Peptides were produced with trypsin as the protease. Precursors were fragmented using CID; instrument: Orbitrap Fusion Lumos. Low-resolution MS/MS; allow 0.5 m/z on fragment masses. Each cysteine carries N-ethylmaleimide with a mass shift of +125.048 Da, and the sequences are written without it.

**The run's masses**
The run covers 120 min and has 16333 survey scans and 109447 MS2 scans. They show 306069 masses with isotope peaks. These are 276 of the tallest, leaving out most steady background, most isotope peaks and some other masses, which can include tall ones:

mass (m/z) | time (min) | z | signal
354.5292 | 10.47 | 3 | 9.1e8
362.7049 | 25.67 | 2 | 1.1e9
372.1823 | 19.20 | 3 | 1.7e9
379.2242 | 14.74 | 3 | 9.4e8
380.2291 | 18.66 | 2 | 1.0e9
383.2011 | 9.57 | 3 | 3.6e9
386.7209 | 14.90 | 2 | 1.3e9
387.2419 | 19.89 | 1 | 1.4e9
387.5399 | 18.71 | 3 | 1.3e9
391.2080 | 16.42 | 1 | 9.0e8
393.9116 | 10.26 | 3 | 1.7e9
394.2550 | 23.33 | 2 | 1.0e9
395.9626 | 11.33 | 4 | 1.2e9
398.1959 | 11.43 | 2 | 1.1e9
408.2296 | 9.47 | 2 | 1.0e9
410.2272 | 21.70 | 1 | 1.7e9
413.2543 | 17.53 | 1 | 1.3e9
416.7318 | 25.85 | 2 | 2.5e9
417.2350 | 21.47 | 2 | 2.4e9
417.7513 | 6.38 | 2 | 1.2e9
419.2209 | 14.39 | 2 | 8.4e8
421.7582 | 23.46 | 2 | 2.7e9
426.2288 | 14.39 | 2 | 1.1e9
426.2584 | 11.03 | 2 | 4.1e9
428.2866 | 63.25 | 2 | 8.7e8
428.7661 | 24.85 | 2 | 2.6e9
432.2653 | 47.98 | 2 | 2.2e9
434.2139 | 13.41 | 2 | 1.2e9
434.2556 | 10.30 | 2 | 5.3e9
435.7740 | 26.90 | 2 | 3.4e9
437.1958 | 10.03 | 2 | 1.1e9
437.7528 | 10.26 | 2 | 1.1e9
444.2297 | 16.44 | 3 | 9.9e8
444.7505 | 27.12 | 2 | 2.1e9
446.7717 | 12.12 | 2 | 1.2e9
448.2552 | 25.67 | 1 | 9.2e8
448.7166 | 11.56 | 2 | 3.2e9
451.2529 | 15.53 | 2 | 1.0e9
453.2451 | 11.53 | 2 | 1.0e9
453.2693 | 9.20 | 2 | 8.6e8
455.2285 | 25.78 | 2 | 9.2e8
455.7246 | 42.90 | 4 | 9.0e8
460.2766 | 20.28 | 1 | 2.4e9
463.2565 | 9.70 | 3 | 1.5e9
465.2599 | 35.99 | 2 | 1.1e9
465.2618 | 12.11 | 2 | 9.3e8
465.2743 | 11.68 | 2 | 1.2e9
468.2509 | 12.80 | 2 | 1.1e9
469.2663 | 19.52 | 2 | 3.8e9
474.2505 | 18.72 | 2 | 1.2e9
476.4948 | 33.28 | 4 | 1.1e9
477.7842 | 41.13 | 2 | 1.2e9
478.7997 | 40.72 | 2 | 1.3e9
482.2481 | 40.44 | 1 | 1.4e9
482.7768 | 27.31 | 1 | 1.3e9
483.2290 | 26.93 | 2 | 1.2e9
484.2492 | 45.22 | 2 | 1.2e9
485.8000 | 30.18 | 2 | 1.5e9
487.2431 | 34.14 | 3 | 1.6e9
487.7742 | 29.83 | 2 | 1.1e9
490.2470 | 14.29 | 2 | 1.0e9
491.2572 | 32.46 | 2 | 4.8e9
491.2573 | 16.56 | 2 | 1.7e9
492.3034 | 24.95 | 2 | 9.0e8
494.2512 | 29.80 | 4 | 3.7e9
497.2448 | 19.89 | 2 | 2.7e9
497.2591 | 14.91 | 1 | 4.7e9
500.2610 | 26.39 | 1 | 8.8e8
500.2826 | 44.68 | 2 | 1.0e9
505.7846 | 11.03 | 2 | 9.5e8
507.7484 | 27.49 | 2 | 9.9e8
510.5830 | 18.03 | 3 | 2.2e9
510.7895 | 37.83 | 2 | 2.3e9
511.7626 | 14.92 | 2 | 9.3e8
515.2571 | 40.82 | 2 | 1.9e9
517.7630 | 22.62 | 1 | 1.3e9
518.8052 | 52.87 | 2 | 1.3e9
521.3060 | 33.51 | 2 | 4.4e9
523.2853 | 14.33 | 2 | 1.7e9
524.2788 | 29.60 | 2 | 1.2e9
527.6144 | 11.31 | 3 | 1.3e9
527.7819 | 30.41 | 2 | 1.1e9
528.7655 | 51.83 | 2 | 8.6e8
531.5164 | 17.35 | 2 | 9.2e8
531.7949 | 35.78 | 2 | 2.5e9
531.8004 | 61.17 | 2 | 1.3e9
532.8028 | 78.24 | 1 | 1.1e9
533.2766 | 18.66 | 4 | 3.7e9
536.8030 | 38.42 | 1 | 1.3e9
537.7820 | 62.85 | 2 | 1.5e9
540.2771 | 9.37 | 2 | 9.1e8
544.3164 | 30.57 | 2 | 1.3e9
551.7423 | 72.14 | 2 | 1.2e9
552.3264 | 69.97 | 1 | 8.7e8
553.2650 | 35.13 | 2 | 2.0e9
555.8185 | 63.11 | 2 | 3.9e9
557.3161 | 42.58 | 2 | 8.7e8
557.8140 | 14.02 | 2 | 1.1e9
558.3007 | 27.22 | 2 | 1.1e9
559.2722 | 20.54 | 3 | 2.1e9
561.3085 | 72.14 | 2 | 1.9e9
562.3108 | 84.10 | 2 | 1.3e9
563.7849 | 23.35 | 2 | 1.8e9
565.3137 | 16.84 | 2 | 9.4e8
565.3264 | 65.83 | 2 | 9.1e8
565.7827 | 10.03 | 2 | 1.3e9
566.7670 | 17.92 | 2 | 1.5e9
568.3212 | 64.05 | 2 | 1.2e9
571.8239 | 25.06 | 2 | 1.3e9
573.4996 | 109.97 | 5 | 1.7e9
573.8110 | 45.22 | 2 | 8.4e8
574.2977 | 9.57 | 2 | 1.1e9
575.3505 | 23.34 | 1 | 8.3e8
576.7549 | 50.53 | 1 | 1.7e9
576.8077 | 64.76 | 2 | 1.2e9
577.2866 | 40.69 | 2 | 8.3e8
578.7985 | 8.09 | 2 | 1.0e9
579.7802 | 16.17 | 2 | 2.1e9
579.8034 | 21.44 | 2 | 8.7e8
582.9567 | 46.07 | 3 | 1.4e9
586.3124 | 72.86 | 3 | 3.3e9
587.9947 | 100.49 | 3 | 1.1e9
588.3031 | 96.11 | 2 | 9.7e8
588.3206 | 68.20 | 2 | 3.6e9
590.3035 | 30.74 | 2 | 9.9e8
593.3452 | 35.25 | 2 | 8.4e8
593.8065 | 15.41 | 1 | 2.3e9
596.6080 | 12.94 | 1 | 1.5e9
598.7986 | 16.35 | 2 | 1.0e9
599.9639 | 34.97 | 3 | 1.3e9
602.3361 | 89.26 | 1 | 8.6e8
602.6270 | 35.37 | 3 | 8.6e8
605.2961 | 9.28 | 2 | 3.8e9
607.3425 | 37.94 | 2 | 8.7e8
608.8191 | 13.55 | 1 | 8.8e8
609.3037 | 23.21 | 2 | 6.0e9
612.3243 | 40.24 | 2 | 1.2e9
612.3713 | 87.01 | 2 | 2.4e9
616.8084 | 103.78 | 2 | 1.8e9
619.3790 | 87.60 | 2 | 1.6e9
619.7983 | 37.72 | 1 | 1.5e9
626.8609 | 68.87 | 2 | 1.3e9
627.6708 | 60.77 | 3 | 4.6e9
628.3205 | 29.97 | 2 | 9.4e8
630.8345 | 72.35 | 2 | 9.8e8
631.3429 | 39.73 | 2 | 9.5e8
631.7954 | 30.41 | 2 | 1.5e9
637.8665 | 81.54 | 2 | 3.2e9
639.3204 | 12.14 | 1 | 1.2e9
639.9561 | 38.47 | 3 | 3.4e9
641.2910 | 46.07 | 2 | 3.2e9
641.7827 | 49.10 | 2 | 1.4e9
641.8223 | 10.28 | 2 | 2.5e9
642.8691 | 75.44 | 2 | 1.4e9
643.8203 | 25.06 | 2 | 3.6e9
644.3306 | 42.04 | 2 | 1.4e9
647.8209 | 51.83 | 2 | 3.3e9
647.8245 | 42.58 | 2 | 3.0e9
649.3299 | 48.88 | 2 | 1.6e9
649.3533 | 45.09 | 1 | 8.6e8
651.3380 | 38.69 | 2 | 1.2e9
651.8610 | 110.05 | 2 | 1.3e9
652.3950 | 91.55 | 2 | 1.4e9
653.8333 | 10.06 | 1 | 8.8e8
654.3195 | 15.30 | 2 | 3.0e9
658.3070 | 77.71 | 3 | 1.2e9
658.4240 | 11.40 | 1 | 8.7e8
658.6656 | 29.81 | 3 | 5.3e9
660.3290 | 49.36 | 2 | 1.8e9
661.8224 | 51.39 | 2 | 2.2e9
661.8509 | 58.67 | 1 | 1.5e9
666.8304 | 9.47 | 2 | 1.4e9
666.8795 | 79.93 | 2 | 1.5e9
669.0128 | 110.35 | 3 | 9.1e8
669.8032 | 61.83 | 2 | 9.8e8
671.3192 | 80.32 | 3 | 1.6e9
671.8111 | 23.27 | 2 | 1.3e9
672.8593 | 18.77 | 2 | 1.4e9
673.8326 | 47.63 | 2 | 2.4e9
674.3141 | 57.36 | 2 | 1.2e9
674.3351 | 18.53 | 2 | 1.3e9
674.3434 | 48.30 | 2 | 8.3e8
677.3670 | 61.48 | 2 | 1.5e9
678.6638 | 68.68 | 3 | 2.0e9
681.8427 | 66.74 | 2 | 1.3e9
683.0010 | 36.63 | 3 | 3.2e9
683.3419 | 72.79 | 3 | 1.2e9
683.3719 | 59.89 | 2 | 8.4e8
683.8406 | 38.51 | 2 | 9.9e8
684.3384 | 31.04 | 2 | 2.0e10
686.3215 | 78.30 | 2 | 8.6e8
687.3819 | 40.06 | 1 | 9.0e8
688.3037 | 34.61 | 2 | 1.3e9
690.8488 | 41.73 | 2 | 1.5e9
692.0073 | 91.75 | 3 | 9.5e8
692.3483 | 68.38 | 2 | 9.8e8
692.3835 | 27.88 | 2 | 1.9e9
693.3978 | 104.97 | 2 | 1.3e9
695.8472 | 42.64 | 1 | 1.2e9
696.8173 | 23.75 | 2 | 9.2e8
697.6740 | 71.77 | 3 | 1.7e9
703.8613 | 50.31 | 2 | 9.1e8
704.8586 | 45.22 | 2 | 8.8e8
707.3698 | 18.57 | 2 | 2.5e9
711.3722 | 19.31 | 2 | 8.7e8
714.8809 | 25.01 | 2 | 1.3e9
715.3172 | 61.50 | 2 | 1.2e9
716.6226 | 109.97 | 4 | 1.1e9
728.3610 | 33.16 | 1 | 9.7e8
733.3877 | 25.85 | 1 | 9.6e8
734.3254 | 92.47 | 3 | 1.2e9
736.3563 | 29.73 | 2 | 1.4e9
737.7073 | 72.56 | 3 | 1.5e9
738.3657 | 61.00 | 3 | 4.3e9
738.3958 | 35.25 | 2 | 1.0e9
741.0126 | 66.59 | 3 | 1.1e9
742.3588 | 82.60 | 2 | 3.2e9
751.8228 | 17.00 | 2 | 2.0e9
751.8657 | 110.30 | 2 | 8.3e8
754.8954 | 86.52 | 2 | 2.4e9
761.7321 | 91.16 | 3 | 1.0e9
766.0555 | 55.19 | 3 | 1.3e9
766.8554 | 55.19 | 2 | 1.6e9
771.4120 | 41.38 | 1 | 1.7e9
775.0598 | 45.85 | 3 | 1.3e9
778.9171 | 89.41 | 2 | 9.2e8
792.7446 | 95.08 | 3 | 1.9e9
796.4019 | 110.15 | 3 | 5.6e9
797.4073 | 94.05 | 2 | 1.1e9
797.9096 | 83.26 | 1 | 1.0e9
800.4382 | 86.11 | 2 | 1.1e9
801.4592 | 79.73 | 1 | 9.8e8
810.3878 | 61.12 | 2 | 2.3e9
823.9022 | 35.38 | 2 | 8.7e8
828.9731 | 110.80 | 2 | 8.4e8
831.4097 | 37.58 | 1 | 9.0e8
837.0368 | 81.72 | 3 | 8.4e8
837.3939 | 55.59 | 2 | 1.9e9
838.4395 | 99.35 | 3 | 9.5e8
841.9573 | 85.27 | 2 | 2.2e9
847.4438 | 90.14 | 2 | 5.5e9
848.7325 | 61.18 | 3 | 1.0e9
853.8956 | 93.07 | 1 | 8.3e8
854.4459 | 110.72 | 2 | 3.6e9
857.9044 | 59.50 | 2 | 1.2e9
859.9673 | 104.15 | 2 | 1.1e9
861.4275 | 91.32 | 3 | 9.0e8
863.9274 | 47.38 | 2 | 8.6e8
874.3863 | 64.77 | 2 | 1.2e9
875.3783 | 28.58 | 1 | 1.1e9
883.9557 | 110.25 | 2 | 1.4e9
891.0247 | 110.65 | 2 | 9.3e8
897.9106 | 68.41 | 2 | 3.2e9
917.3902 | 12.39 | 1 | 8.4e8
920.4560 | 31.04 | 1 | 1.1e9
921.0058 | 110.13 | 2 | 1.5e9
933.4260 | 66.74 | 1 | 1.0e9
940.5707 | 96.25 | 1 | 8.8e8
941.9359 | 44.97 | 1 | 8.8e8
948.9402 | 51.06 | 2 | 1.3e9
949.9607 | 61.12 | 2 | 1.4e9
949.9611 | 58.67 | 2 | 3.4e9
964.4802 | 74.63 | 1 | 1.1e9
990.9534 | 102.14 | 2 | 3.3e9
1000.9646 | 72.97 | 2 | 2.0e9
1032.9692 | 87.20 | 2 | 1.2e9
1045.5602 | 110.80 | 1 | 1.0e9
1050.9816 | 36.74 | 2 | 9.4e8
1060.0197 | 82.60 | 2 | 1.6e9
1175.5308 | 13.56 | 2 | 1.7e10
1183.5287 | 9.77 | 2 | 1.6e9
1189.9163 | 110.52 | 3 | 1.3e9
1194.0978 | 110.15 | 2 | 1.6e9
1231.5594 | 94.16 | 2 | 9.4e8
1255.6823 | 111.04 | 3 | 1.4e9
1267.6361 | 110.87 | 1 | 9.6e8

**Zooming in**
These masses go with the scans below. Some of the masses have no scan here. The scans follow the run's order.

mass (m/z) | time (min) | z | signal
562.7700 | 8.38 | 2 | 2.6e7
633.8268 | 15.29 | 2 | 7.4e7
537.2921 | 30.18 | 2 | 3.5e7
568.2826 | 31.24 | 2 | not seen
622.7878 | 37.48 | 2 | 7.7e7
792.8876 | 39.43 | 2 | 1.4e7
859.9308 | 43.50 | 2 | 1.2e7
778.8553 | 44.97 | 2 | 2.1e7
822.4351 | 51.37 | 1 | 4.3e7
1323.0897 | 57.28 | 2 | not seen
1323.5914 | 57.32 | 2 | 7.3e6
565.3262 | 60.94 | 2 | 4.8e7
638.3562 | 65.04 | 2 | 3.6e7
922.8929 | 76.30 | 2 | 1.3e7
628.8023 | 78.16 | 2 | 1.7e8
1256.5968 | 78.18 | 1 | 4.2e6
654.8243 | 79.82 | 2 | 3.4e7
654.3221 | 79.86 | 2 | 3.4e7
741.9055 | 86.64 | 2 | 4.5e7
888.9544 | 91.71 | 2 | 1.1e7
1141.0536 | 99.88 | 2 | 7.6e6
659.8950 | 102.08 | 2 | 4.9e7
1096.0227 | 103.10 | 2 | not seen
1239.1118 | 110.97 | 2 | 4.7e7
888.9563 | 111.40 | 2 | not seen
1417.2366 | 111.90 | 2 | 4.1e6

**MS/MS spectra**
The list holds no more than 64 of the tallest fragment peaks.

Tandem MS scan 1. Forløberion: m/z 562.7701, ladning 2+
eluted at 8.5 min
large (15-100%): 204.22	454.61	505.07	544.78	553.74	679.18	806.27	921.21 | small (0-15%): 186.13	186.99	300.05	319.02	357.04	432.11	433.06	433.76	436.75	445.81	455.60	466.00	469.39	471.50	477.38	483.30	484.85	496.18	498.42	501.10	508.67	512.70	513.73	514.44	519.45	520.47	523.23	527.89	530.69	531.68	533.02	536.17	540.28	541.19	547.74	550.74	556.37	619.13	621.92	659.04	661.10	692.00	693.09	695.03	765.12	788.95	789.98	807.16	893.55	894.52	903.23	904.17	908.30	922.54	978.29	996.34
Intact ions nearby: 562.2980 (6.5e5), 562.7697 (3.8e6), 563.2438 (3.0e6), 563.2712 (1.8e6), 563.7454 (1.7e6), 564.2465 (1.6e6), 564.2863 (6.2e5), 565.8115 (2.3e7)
Interpreted peaks: 204.22: y(2) +GK; 319.02: y(3) +D; 466.00: y(4) +F; 679.18: y(6) +GR; 908.30: y(8) +TQ; 454.61: y(8) 2+; 505.07: y(9) 2+ +T; 806.27: b(7); 921.21: b(8) +D; 978.29: b(9) +G; 186.99: y(2)-NH3; 661.10: y(6)-H2O; 445.81: y(8)-H2O 2+; 300.05: b(3)-H2O; 903.23: b(8)-H2O; 553.74: precursor-H2O 2+
Leading candidate: DTTQGRFDGK (firm, 99%)

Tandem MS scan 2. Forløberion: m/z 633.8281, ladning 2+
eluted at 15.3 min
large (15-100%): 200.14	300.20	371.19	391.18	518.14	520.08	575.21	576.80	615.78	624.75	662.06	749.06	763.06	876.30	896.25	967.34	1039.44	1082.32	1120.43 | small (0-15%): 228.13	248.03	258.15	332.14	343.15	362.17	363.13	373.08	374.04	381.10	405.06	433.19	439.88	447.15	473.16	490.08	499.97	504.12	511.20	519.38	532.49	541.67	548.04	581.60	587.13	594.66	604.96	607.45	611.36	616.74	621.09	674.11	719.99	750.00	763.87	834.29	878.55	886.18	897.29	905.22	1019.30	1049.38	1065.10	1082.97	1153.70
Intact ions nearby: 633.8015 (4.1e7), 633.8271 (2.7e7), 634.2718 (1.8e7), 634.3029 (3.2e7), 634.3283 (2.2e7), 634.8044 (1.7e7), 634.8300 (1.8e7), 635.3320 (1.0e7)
Interpreted peaks: 381.10: y(3) +YAK; 518.14: y(4) +H; 575.21: y(5) +G; 662.06: y(6) +S; 763.06: y(7) +T; 876.30: y(8) +I; 1039.44: y(9) +Y; 520.08: y(9) 2+; 576.80: y(10) 2+ +L; 228.13: b(2) +NL; 391.18: b(3) +Y; 504.12: b(4) +I; 749.06: b(7) +TSG; 886.18: b(8) +H; 1049.38: b(9) +Y; 1120.43: b(10) +A; 511.20: y(9)-H2O 2+; 373.08: b(3)-H2O; 587.13: b(5)-H2O; 674.11: b(6)-H2O; 200.14: a(2) or y(2)-H2O; 624.75: precursor-H2O 2+; 750.00: b(7) iso1; 763.87: y(7) iso1
Leading candidate: NLYITSGHYAK (firm, 99%)

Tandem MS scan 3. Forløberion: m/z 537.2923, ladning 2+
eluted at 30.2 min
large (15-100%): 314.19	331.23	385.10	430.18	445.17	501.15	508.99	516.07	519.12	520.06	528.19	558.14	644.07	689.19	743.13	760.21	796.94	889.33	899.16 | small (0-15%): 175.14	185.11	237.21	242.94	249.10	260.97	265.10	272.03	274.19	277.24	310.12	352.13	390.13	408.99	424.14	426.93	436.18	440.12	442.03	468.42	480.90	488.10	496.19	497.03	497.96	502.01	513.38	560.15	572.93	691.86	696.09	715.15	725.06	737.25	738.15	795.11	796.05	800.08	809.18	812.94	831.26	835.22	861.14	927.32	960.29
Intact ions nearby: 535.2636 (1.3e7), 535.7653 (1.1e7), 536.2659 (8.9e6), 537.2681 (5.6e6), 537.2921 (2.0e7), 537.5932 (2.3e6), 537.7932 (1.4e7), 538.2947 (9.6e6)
Interpreted peaks: 175.14: y(1) +R; 274.19: y(2) +V; 331.23: y(3) +G; 430.18: y(4) +V; 501.15: y(5) +A; 558.14: y(6) +G; 689.19: y(7) +M; 760.21: y(8) +A; 889.33: y(9) +E; 445.17: y(9) 2+; 960.29: y(10) +A; 185.11: b(2) +LA; 314.19: b(3) +E; 385.10: b(4) +A; 516.07: b(5) +M; 572.93: b(6) +G; 644.07: b(7) +A; 743.13: b(8) +V; 800.08: b(9) +G; 899.16: b(10) +V; 497.96: b(5)-H2O; 725.06: b(8)-H2O; 488.10: a(5); 528.19: precursor-H2O 2+; 502.01: y(5) iso1
Leading candidate: LAEAMGAVGVR (firm, 99%)

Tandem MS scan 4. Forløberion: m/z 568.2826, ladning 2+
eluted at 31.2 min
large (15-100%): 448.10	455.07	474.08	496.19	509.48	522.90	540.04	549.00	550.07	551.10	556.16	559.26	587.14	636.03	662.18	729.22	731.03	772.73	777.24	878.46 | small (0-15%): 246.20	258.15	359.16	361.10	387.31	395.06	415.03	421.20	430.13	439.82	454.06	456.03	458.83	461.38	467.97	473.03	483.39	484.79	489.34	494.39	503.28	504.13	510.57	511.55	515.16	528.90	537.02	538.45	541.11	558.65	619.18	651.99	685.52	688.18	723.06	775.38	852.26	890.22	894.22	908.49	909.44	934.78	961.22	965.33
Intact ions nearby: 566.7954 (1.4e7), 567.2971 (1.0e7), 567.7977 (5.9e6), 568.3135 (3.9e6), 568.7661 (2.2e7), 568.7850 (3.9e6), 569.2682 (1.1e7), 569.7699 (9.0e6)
Interpreted peaks: 361.10: y(3) +DAR; 448.10: y(4) +S; 549.00: y(5) +T; 662.18: y(6) +L; 777.24: y(7) +D; 878.46: y(8) +T; 439.82: y(8) 2+; 496.19: y(9) 2+ +L; 258.15: b(3) +SGL; 359.16: b(4) +T; 474.08: b(5) +D; 587.14: b(6) +L; 688.18: b(7) +T; 775.38: b(8) +S; 890.22: b(9) +D; 961.22: b(10) +A; 430.13: y(4)-H2O; 559.26: precursor-H2O 2+
Leading candidate: SGLTDLTSDAR (firm, 99%)

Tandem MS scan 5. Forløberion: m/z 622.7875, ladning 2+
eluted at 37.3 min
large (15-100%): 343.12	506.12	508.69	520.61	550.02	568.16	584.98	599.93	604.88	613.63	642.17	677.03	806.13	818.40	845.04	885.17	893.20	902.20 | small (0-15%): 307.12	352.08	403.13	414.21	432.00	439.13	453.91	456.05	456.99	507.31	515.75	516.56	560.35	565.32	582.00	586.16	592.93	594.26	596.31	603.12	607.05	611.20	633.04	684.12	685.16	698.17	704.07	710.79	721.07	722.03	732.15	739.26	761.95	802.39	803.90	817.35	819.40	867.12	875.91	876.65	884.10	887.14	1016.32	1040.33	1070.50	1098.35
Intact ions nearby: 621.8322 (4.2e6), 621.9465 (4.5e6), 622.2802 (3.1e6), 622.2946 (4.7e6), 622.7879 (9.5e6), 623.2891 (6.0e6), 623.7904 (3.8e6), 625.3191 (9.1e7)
Interpreted peaks: 343.12: y(3) +PAR; 506.12: y(4) +Y; 677.03: y(6) +GN; 806.13: y(7) +E; 893.20: y(8) +S; 1040.33: y(9) +F; 520.61: y(9) 2+; 594.26: y(10) 2+ +F; 352.08: b(3) +GFF; 439.13: b(4) +S; 568.16: b(5) +E; 739.26: b(7) +GN; 902.20: b(8) +Y; 1070.50: b(10) +PA; 603.12: y(5)-NH3; 550.02: b(5)-H2O; 607.05: b(6)-H2O; 721.07: b(7)-H2O; 884.10: b(8)-H2O; 885.17: b(8)-NH3; 613.63: precursor-H2O 2+; 507.31: y(4) iso1
Leading candidate: GFFSEGNYPAR (firm, 99%)

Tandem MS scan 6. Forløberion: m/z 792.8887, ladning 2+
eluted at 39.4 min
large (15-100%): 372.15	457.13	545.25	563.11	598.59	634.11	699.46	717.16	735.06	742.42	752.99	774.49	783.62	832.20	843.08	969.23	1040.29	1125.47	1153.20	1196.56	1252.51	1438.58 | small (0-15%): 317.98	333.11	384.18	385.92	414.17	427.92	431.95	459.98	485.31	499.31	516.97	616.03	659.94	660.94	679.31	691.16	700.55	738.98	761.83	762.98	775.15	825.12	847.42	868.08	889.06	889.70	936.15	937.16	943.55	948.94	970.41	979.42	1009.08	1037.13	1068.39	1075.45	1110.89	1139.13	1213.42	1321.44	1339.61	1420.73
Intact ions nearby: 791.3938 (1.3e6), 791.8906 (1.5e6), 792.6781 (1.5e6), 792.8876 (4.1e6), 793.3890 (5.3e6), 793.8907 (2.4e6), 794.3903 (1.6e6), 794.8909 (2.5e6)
Interpreted peaks: 333.11: y(3) +SVK; 545.25: y(5) +IV; 717.16: y(7) +GD; 832.20: y(8) +D; 969.23: y(9) +H; 485.31: y(9) 2+; 1068.39: y(10) +V; 1125.47: y(11) +G; 563.11: y(11) 2+; 1196.56: y(12) +A; 598.59: y(12) 2+; 634.11: y(13) 2+ +A; 317.98: b(3) +DAM; 459.98: b(5) +AA; 516.97: b(6) +G; 616.03: b(7) +V; 752.99: b(8) +H; 868.08: b(9) +D; 1040.29: b(11) +GD; 1153.20: b(12) +I; 1252.51: b(13) +V; 1339.61: b(14) +S; 1438.58: b(15) +V; 414.17: y(4)-H2O; 1321.44: b(14)-H2O; 431.95: y(4) or a(5); 735.06: y(15) 2+ or b(8)-H2O; 783.62: precursor-H2O 2+; 970.41: y(9) iso1
Leading candidate: DAMAAGVHDGDIVSVK (firm, 99%)

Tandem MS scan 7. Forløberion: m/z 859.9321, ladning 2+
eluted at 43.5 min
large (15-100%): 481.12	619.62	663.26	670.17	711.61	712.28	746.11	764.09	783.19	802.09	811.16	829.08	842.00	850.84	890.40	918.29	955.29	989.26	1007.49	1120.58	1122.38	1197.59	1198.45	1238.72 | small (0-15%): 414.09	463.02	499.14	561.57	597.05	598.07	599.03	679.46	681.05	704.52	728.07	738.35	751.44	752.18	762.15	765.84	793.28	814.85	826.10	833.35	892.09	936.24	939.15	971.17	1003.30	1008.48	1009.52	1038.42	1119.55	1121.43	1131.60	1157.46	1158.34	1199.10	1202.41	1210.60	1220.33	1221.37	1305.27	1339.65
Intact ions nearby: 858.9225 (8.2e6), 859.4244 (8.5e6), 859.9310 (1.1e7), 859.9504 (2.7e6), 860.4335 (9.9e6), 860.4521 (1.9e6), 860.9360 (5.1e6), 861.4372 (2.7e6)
Interpreted peaks: 414.09: y(4); 712.28: y(7) +PSN; 783.19: y(8) +A; 955.29: y(10) +TA; 1238.72: y(13) +PSV; 619.62: y(13) 2+; 1339.65: y(14) +T; 481.12: b(4); 764.09: b(7) +PSV; 936.24: b(9) +TA; 1007.49: b(10) +A; 1305.27: b(13) +PSN; 1220.33: y(13)-H2O; 463.02: b(4)-H2O; 746.11: b(7)-H2O; 918.29: b(9)-H2O; 989.26: b(10)-H2O; 850.84: precursor-H2O 2+; 1008.48: b(10) iso1
Leading candidate: SEYTPSVTAAPSNPGLK (good, 90%)

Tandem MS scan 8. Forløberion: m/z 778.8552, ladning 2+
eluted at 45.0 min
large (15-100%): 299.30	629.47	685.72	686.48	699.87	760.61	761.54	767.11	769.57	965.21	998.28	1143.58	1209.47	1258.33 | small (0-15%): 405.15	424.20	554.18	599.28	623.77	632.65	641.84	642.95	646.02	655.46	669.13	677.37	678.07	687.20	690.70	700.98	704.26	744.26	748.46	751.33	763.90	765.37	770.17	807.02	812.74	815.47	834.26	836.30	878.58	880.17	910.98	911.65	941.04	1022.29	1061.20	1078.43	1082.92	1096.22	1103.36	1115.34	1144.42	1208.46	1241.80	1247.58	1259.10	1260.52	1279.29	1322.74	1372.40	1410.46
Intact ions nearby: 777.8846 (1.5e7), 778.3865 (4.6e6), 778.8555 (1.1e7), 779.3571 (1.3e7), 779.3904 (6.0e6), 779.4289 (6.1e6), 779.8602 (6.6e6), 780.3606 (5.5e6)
Interpreted peaks: 554.18: y(4); 669.13: y(5) +D; 998.28: y(8) +SQN; 1258.33: y(10) +PY; 629.47: y(10) 2+; 1372.40: y(11) +N; 686.48: y(11) 2+; 299.30: b(3) +ALN; 646.02: b(6) +PYS; 1279.29: b(11); 1410.46: b(12) +M; 1115.34: b(10)-NH3; 769.57: precursor-H2O 2+
Leading candidate: ALNPYSQNDEFMK (firm, 99%)

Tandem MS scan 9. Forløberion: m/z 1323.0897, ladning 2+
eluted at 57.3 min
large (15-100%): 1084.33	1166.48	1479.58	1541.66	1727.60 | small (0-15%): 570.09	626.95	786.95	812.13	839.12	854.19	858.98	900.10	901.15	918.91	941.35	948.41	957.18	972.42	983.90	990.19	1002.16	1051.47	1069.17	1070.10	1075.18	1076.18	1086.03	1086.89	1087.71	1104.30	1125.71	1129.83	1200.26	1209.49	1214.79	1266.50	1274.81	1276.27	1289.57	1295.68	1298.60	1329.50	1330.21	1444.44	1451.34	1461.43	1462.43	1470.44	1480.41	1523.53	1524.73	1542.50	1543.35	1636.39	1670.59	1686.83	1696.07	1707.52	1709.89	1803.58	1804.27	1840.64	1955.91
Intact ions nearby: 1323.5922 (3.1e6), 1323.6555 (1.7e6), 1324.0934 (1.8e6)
Interpreted peaks: 570.09: y(5); 812.13: y(7) +NQ; 941.35: y(8) +E; 1069.17: y(10) +GA; 1166.48: y(11) +P; 1329.50: y(12) +Y; 1444.44: y(13) +D; 1541.66: y(14) +P; 1670.59: y(15) +E; 1727.60: y(16) +G; 1840.64: y(17) +L; 1955.91: y(18) +D; 1084.33: y(20) 2+ +PD; 1209.49: y(22) 2+ +SY; 1266.50: y(23) 2+ +N; 1104.30: b(10); 1479.58: b(13) +PDY; 1051.47: y(10)-H2O; 1523.53: y(14)-H2O; 901.15: b(8)-NH3; 957.18: b(9)-H2O; 1298.60: b(12)-H2O; 1461.43: b(13)-H2O; 1070.10: y(10) iso1; 1480.41: b(13) iso1; 1542.50: y(14) iso1
Leading candidate: INSYPDDLGEPDYPGAENQPNSPR (firm, 99%)

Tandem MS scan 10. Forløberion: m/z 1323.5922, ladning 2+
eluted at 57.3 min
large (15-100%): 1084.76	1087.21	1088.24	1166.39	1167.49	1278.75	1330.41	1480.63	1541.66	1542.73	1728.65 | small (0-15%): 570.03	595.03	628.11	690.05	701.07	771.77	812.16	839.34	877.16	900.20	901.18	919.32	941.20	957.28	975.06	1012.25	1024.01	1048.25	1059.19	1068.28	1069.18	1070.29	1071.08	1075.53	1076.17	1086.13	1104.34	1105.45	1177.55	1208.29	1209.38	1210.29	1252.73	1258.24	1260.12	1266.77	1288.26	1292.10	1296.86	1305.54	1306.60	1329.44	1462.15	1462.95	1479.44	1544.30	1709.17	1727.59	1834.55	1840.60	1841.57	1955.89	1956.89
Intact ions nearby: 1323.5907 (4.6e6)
Interpreted peaks: 570.03: y(5); 812.16: y(7) +NQ; 941.20: y(8) +E; 1012.25: y(9) +A; 1069.18: y(10) +G; 1166.39: y(11) +P; 1329.44: y(12) +Y; 1541.66: y(14) +PD; 1727.59: y(16) +GE; 1840.60: y(17) +L; 1084.76: y(20) 2+ +PDD; 1209.38: y(22) 2+ +SY; 690.05: b(6); 1104.34: b(10); 1479.44: b(13) +PDY; 900.20: b(8)-H2O; 901.18: b(8)-NH3; 957.28: b(9)-H2O; 1087.21: b(10)-NH3; 1070.29: y(10) iso1; 1088.24: b(10)-NH3 iso1; 1167.49: y(11) iso1
Leading candidate: INSYPDDLGEPDYPGAENQPNSPR at M+1 (firm, 98%)

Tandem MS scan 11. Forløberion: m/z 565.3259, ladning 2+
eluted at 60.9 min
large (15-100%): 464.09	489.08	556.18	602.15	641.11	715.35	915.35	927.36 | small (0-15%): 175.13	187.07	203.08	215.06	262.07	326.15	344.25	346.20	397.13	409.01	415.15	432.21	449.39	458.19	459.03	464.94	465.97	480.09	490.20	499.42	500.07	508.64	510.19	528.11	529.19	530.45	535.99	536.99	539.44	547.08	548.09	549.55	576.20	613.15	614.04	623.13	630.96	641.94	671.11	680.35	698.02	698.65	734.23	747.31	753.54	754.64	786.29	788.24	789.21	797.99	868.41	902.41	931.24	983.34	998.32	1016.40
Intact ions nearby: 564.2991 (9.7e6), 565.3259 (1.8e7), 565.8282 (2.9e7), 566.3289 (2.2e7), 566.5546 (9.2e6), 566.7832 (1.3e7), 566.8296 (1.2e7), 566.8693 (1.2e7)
Interpreted peaks: 262.07: y(2) +DK; 432.21: y(4) +GL; 489.08: y(5) +G; 602.15: y(6) +L; 715.35: y(7) +L; 786.29: y(8) +A; 915.35: y(9) +E; 458.19: y(9) 2+; 1016.40: y(10) +T; 508.64: y(10) 2+; 215.06: b(2) +LT; 528.11: b(5) +EAL; 641.11: b(6) +L; 868.41: b(9) +GGL; 983.34: b(10) +D; 998.32: y(10)-H2O; 326.15: b(3)-H2O; 397.13: b(4)-H2O; 510.19: b(5)-H2O; 623.13: b(6)-H2O; 680.35: b(7)-H2O; 187.07: a(2); 556.18: precursor-H2O 2+; 490.20: y(5) iso1; 529.19: b(5) iso1; 641.94: b(6) iso1
Leading candidate: LTEALLGGLDK (firm, 99%)

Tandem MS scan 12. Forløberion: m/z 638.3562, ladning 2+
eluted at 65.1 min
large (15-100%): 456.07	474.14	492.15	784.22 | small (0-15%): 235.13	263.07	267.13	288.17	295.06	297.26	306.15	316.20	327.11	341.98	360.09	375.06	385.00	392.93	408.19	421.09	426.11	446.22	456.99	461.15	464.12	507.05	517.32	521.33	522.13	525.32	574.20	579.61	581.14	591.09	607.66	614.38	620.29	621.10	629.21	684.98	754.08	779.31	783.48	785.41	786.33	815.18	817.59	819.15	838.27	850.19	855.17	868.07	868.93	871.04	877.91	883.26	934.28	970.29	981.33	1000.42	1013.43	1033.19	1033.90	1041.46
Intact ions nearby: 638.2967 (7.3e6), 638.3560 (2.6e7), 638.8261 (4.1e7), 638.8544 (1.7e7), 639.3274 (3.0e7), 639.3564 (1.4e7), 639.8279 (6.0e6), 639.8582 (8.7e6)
Interpreted peaks: 360.09: y(3) +GQR; 461.15: y(4) +T; 574.20: y(5) +I; 784.22: y(7) +PL; 883.26: y(8) +V; 970.29: y(9) +S; 1041.46: y(10) +A; 392.93: b(4); 492.15: b(5) +V; 815.18: b(8) +PLI; 375.06: b(4)-H2O; 474.14: b(5)-H2O; 464.12: a(5); 629.21: precursor-H2O 2+; 785.41: y(7) iso1
Leading candidate: FSASVPLITGQR (firm, 99%)

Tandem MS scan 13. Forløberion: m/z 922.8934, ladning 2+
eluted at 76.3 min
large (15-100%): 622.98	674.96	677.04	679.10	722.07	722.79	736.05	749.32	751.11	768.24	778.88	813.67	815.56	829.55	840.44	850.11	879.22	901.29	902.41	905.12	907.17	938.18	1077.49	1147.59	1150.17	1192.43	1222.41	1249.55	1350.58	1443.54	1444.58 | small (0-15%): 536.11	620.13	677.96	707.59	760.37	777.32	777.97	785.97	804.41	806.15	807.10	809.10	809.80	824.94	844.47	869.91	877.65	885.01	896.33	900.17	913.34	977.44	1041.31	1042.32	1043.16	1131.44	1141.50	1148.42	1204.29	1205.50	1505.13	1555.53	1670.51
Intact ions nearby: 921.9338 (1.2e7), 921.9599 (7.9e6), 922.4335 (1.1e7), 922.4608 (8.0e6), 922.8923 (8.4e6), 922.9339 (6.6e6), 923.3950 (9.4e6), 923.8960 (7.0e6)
Interpreted peaks: 536.11: y(4); 622.98: y(5) +S; 736.05: y(6) +L; 850.11: y(7) +N; 907.17: y(8) +G; 1077.49: y(10) +GI; 1192.43: y(11) +D; 1249.55: y(12) +G; 1350.58: y(13) +T; 749.32: y(14) 2+ +F; 879.22: y(16) 2+ +ME; 768.24: b(7); 938.18: b(9) +GI; 1222.41: b(12) +GNL; 1555.53: b(15) +SMD; 1670.51: b(16) +D; 1204.29: b(12)-H2O
Leading candidate: SMEFTGDGIGNLSMDDR (firm, 99%)

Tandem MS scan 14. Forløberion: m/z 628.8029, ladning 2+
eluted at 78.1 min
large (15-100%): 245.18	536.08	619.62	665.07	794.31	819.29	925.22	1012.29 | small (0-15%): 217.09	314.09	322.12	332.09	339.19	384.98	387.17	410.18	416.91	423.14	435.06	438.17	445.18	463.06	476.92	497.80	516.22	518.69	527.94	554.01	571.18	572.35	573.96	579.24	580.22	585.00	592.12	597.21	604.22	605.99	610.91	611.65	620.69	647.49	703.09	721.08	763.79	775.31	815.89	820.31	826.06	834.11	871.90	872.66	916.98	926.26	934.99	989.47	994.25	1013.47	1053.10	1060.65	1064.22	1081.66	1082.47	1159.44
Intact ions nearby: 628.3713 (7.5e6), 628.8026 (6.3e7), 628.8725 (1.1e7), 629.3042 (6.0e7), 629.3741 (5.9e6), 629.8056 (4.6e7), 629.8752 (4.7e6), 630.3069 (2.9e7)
Interpreted peaks: 322.12: y(2) +FR; 423.14: y(3) +T; 536.08: y(4) +L; 665.07: y(5) +E; 794.31: y(6) +E; 925.22: y(7) +M; 1012.29: y(8) +S; 1159.44: y(9) +F; 245.18: b(2) +PF; 332.09: b(3) +S; 463.06: b(4) +M; 592.12: b(5) +E; 721.08: b(6) +E; 834.11: b(7) +L; 994.25: y(8)-H2O; 314.09: b(3)-H2O; 445.18: b(4)-H2O; 1064.22: b(9)-H2O; 217.09: a(2); 619.62: precursor-H2O 2+; 926.26: y(7) iso1; 1013.47: y(8) iso1
Leading candidate: PFSMEELTFR (firm, 99%)

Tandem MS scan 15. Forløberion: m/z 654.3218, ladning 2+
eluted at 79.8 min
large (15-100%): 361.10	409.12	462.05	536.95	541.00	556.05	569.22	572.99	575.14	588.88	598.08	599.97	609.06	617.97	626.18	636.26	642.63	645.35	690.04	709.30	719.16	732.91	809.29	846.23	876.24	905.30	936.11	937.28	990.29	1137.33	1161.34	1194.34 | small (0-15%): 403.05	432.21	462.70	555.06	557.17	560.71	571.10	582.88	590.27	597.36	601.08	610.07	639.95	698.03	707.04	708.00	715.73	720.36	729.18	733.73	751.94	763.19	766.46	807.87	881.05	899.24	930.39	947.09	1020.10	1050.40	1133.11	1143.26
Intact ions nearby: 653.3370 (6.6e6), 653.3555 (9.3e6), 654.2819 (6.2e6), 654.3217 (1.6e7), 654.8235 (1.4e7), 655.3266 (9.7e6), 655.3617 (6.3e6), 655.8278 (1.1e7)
Interpreted peaks: 361.10: y(3) +GER; 462.05: y(4) +T; 575.14: y(5) +L; 690.04: y(6) +D; 876.24: y(7) +W; 990.29: y(8) +N; 1137.33: y(9) +F; 569.22: y(9) 2+; 1194.34: y(10) +G; 432.21: b(4); 846.23: b(7) +WDL; 645.35: precursor-H2O 2+
Leading candidate: IGFNWDLTGER (firm, 99%)

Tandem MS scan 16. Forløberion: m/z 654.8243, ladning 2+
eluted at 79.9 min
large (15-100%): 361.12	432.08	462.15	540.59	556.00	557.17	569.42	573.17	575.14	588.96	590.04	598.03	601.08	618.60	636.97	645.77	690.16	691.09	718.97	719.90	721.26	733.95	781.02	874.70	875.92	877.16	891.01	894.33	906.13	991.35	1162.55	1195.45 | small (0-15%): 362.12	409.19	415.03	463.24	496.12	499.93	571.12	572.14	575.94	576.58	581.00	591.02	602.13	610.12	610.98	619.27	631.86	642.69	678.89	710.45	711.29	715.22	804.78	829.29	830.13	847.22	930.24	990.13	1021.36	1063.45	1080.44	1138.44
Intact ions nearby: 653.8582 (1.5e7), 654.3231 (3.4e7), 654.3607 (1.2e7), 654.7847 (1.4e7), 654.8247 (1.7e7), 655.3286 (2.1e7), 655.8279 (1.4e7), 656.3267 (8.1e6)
Interpreted peaks: 361.12: y(3) +GER; 462.15: y(4) +T; 575.14: y(5) +L; 690.16: y(6) +D; 569.42: y(9) 2+ +FNW; 432.08: b(4); 557.17: y(5)-H2O; 415.03: b(4)-NH3; 601.08: b(5)-NH3; 715.22: b(6)-H2O; 829.29: b(7)-NH3; 930.24: b(8)-NH3; 463.24: y(4) iso1; 575.94: y(5) iso1
Leading candidate: IGFNWDLTGER at M+1 (good, 90%) / IGFN[Deamidated]WDLTGER (speculative, 5%)
The extra dalton could be deamidation or an isotope peak.

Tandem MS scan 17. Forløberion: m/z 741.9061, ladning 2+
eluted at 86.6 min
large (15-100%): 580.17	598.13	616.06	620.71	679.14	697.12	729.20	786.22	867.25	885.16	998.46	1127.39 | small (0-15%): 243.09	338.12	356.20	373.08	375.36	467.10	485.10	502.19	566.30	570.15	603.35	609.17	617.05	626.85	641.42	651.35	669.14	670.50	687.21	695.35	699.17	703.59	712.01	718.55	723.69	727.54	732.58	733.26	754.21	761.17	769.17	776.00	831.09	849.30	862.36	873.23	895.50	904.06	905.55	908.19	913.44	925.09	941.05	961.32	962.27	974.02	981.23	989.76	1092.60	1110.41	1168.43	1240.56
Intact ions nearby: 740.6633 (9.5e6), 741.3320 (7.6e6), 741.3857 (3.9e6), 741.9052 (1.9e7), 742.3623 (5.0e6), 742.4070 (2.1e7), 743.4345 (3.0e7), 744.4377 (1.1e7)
Interpreted peaks: 373.08: y(3) +PEK; 502.19: y(4) +E; 616.06: y(5) +N; 729.20: y(6) +I; 786.22: y(7) +G; 885.16: y(8) +V; 998.46: y(9) +L; 1127.39: y(10) +E; 1240.56: y(11) +L; 620.71: y(11) 2+; 243.09: b(2) +EL; 598.13: b(5) +LEL; 697.12: b(6) +V; 754.21: b(7) +G; 867.25: b(8) +I; 981.23: b(9) +N; 1110.41: b(10) +E; 769.17: y(7)-NH3; 338.12: b(3)-H2O; 467.10: b(4)-H2O; 580.17: b(5)-H2O; 679.14: b(6)-H2O; 849.30: b(8)-H2O; 570.15: a(5); 732.58: precursor-H2O 2+; 617.05: y(5) iso1
Leading candidate: ELLELVGINEPEK (firm, 99%)

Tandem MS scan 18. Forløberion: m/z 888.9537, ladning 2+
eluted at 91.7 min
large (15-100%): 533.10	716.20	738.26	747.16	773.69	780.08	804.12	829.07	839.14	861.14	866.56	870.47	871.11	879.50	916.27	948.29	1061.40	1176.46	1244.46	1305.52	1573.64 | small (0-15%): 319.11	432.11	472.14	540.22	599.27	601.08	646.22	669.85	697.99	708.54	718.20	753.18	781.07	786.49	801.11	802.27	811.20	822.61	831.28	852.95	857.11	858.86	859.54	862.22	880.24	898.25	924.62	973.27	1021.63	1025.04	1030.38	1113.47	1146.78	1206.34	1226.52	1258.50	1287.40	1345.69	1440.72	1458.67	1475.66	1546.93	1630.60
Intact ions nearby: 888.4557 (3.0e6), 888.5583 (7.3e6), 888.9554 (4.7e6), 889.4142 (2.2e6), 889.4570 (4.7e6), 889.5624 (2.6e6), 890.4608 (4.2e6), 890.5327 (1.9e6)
Interpreted peaks: 319.11: y(3) +DGK; 432.11: y(4) +I; 533.10: y(5) +T; 646.22: y(6) +L; 747.16: y(7) +T; 804.12: y(8) +G; 861.14: y(9) +G; 948.29: y(10) +S; 1061.40: y(11) +I; 1176.46: y(12) +D; 1305.52: y(13) +E; 1475.66: y(15) +GL; 738.26: y(15) 2+; 773.69: y(16) 2+ +A; 472.14: b(5); 601.08: b(6) +E; 716.20: b(7) +D; 829.07: b(8) +I; 916.27: b(9) +S; 973.27: b(10) +G; 1030.38: b(11) +G; 1244.46: b(13) +TL; 1458.67: b(15) +TI; 1573.64: b(16) +D; 1630.60: b(17) +G; 811.20: b(8)-H2O; 898.25: b(9)-H2O; 1226.52: b(13)-H2O; 862.22: y(9) iso1
Leading candidate: MVAGLEDISGGTLTIDGK (firm, 99%)

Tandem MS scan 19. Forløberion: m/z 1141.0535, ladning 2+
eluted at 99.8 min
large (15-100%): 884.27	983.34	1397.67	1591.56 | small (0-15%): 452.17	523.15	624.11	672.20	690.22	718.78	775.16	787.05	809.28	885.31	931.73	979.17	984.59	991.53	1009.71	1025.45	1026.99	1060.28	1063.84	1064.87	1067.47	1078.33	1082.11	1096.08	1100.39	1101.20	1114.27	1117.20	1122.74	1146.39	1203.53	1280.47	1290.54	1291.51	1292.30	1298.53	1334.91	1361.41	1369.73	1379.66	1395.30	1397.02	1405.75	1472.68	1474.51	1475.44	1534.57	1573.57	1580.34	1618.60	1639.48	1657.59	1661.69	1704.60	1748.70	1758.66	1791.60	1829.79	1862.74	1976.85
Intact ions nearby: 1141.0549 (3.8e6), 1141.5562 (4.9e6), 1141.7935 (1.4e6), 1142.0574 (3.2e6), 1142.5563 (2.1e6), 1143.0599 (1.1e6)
Interpreted peaks: 452.17: y(4); 523.15: y(5) +A; 624.11: y(6) +T; 884.27: y(8) +PY; 983.34: y(9) +V; 1146.39: y(10) +Y; 1203.53: y(11) +G; 1290.54: y(12) +S; 1534.57: y(14) +ED; 1591.56: y(15) +G; 1704.60: y(16) +L; 1791.60: y(17) +S; 1862.74: y(18) +A; 931.73: y(18) 2+; 690.22: b(7); 1078.33: b(11); 1298.53: b(13) +GY; 1397.67: b(14) +V; 1657.59: b(16) +PY; 1758.66: b(17) +T; 1829.79: b(18) +A; 1976.85: b(19) +F; 1573.57: y(15)-H2O; 672.20: b(7)-H2O; 1060.28: b(11)-H2O; 1280.47: b(13)-H2O; 1379.66: b(14)-H2O; 885.31: y(8) iso1; 1291.51: y(12) iso1
Leading candidate: GYVVASLGEDSGYVPYTAFSAK (firm, 99%)

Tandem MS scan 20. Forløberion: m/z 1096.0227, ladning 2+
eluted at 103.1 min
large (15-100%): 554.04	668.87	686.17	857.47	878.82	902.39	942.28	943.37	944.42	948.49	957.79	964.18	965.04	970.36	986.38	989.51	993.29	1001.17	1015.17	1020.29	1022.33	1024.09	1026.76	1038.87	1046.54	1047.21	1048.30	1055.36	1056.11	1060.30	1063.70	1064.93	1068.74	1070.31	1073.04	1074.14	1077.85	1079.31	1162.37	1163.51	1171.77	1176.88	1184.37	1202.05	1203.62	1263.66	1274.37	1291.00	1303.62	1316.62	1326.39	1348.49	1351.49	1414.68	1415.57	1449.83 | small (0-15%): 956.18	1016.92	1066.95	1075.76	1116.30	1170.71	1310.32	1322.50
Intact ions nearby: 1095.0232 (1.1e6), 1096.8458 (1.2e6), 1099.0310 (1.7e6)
Interpreted peaks: 686.17: y(6); 902.39: y(8) +SE; 989.51: y(9) +S; 1203.62: y(11) +DV; 1316.62: y(12) +L; 878.82: y(16) 2+; 970.36: b(9)-H2O; 1184.37: b(11)-H2O
Leading candidate: TSDMPEDVLDVSSENLAQLK (good, 90%)

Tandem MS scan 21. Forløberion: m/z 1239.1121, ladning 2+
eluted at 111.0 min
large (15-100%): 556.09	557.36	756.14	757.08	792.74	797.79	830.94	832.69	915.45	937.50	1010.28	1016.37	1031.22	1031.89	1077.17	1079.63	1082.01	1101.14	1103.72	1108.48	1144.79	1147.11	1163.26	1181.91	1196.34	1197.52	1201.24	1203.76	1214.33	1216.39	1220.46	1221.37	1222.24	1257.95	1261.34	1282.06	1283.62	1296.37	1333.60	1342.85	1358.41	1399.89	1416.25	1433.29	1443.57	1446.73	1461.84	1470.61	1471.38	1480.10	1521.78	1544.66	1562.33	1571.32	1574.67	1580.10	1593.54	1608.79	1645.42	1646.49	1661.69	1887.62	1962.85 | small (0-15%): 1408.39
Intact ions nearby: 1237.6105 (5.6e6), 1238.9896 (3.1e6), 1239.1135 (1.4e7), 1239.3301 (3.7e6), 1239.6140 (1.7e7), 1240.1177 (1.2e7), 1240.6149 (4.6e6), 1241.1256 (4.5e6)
Interpreted peaks: 915.45: y(7); 1016.37: y(8) +T; 1163.26: y(9) +F; 1220.46: y(10) +G; 1333.60: y(11) +L; 1446.73: y(12) +L; 1574.67: y(13) +Q; 1661.69: y(14) +S; 1962.85: y(16) +WD; 1031.22: b(10); 1461.84: b(14); 1443.57: b(14)-H2O; 1544.66: b(15)-H2O; 1221.37: y(10) iso1
Leading candidate: GTGTVVWDSQLLGFTFSDMFIR (good, 90%)

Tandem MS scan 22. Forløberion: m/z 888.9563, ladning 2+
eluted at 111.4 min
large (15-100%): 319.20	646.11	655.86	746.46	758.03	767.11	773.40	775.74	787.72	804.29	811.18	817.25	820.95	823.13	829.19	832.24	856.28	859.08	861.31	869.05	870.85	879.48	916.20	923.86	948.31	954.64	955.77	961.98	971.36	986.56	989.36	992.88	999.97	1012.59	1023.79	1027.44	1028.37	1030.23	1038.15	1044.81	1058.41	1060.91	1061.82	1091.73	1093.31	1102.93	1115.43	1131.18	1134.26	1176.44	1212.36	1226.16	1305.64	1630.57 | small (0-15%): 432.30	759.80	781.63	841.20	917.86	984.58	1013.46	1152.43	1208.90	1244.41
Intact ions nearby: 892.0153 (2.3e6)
The same precursor as scan 18, but 20 min later. The peaks in common include that scan's y(4), y(6), y(8), y(9), y(10), y(11), y(12) and y(13).
Interpreted peaks: 319.20: y(3) +DGK; 432.30: y(4) +I; 646.11: y(6) +LT; 804.29: y(8) +GT; 861.31: y(9) +G; 948.31: y(10) +S; 1061.82: y(11) +I; 1176.44: y(12) +D; 1305.64: y(13) +E; 829.19: b(8); 916.20: b(9) +S; 1030.23: b(11) +GG; 1244.41: b(13) +TL; 1630.57: b(17); 811.18: b(8)-H2O
Leading candidate: MVAGLEDISGGTLTIDGK (firm, 99%)

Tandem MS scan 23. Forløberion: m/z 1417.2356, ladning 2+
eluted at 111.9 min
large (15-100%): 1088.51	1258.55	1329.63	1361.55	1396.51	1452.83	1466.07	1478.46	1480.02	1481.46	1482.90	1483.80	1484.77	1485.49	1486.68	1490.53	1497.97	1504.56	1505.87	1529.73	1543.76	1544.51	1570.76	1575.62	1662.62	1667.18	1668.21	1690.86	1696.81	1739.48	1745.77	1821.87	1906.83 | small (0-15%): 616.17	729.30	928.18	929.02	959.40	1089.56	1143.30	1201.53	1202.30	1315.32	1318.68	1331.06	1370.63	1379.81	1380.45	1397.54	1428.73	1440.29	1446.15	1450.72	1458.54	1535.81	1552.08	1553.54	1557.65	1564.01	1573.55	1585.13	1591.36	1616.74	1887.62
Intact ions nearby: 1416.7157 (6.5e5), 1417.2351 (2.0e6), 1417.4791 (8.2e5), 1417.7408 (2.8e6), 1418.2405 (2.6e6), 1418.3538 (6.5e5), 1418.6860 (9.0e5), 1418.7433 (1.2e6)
Interpreted peaks: 616.17: y(6); 729.30: y(7) +I; 959.40: y(9) +TE; 1088.51: y(10) +E; 1201.53: y(11) +I; 1258.55: y(12) +G; 1329.63: y(13) +A; 1428.73: y(14) +V; 1543.76: y(15) +D; 1690.86: y(16) +F; 1821.87: y(17) +M; 1504.56: b(14); 1575.62: b(15) +A; 1745.77: b(17) +GI; 1557.65: b(15)-H2O; 1089.56: y(10) iso1
Leading candidate: GTDLIAEIAQMFDVAGIETEIIAASVR (good, 90%)

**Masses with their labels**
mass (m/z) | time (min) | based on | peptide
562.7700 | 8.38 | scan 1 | DTTQGRFDGK
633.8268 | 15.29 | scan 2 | NLYITSGHYAK
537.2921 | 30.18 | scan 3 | LAEAMGAVGVR
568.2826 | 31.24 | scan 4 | SGLTDLTSDAR
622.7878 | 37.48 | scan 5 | GFFSEGNYPAR
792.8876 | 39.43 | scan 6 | DAMAAGVHDGDIVSVK
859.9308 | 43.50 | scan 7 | SEYTPSVTAAPSNPGLK
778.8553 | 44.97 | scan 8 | ALNPYSQNDEFMK
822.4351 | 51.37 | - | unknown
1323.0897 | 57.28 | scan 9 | INSYPDDLGEPDYPGAENQPNSPR
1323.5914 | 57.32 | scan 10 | INSYPDDLGEPDYPGAENQPNSPR at M+1
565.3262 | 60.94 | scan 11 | LTEALLGGLDK
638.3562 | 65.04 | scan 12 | FSASVPLITGQR
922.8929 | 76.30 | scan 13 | SMEFTGDGIGNLSMDDR
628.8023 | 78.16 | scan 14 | PFSMEELTFR
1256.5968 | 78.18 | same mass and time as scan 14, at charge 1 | PFSMEELTFR
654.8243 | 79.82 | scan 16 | IGFNWDLTGER at M+1
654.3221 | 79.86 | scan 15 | IGFNWDLTGER
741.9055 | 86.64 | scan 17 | ELLELVGINEPEK
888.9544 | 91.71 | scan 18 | MVAGLEDISGGTLTIDGK
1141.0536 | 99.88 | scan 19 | GYVVASLGEDSGYVPYTAFSAK
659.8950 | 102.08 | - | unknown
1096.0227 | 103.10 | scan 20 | TSDMPEDVLDVSSENLAQLK
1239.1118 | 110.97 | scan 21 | GTGTVVWDSQLLGFTFSDMFIR
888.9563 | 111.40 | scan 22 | MVAGLEDISGGTLTIDGK
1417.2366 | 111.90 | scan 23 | GTDLIAEIAQMFDVAGIETEIIAASVR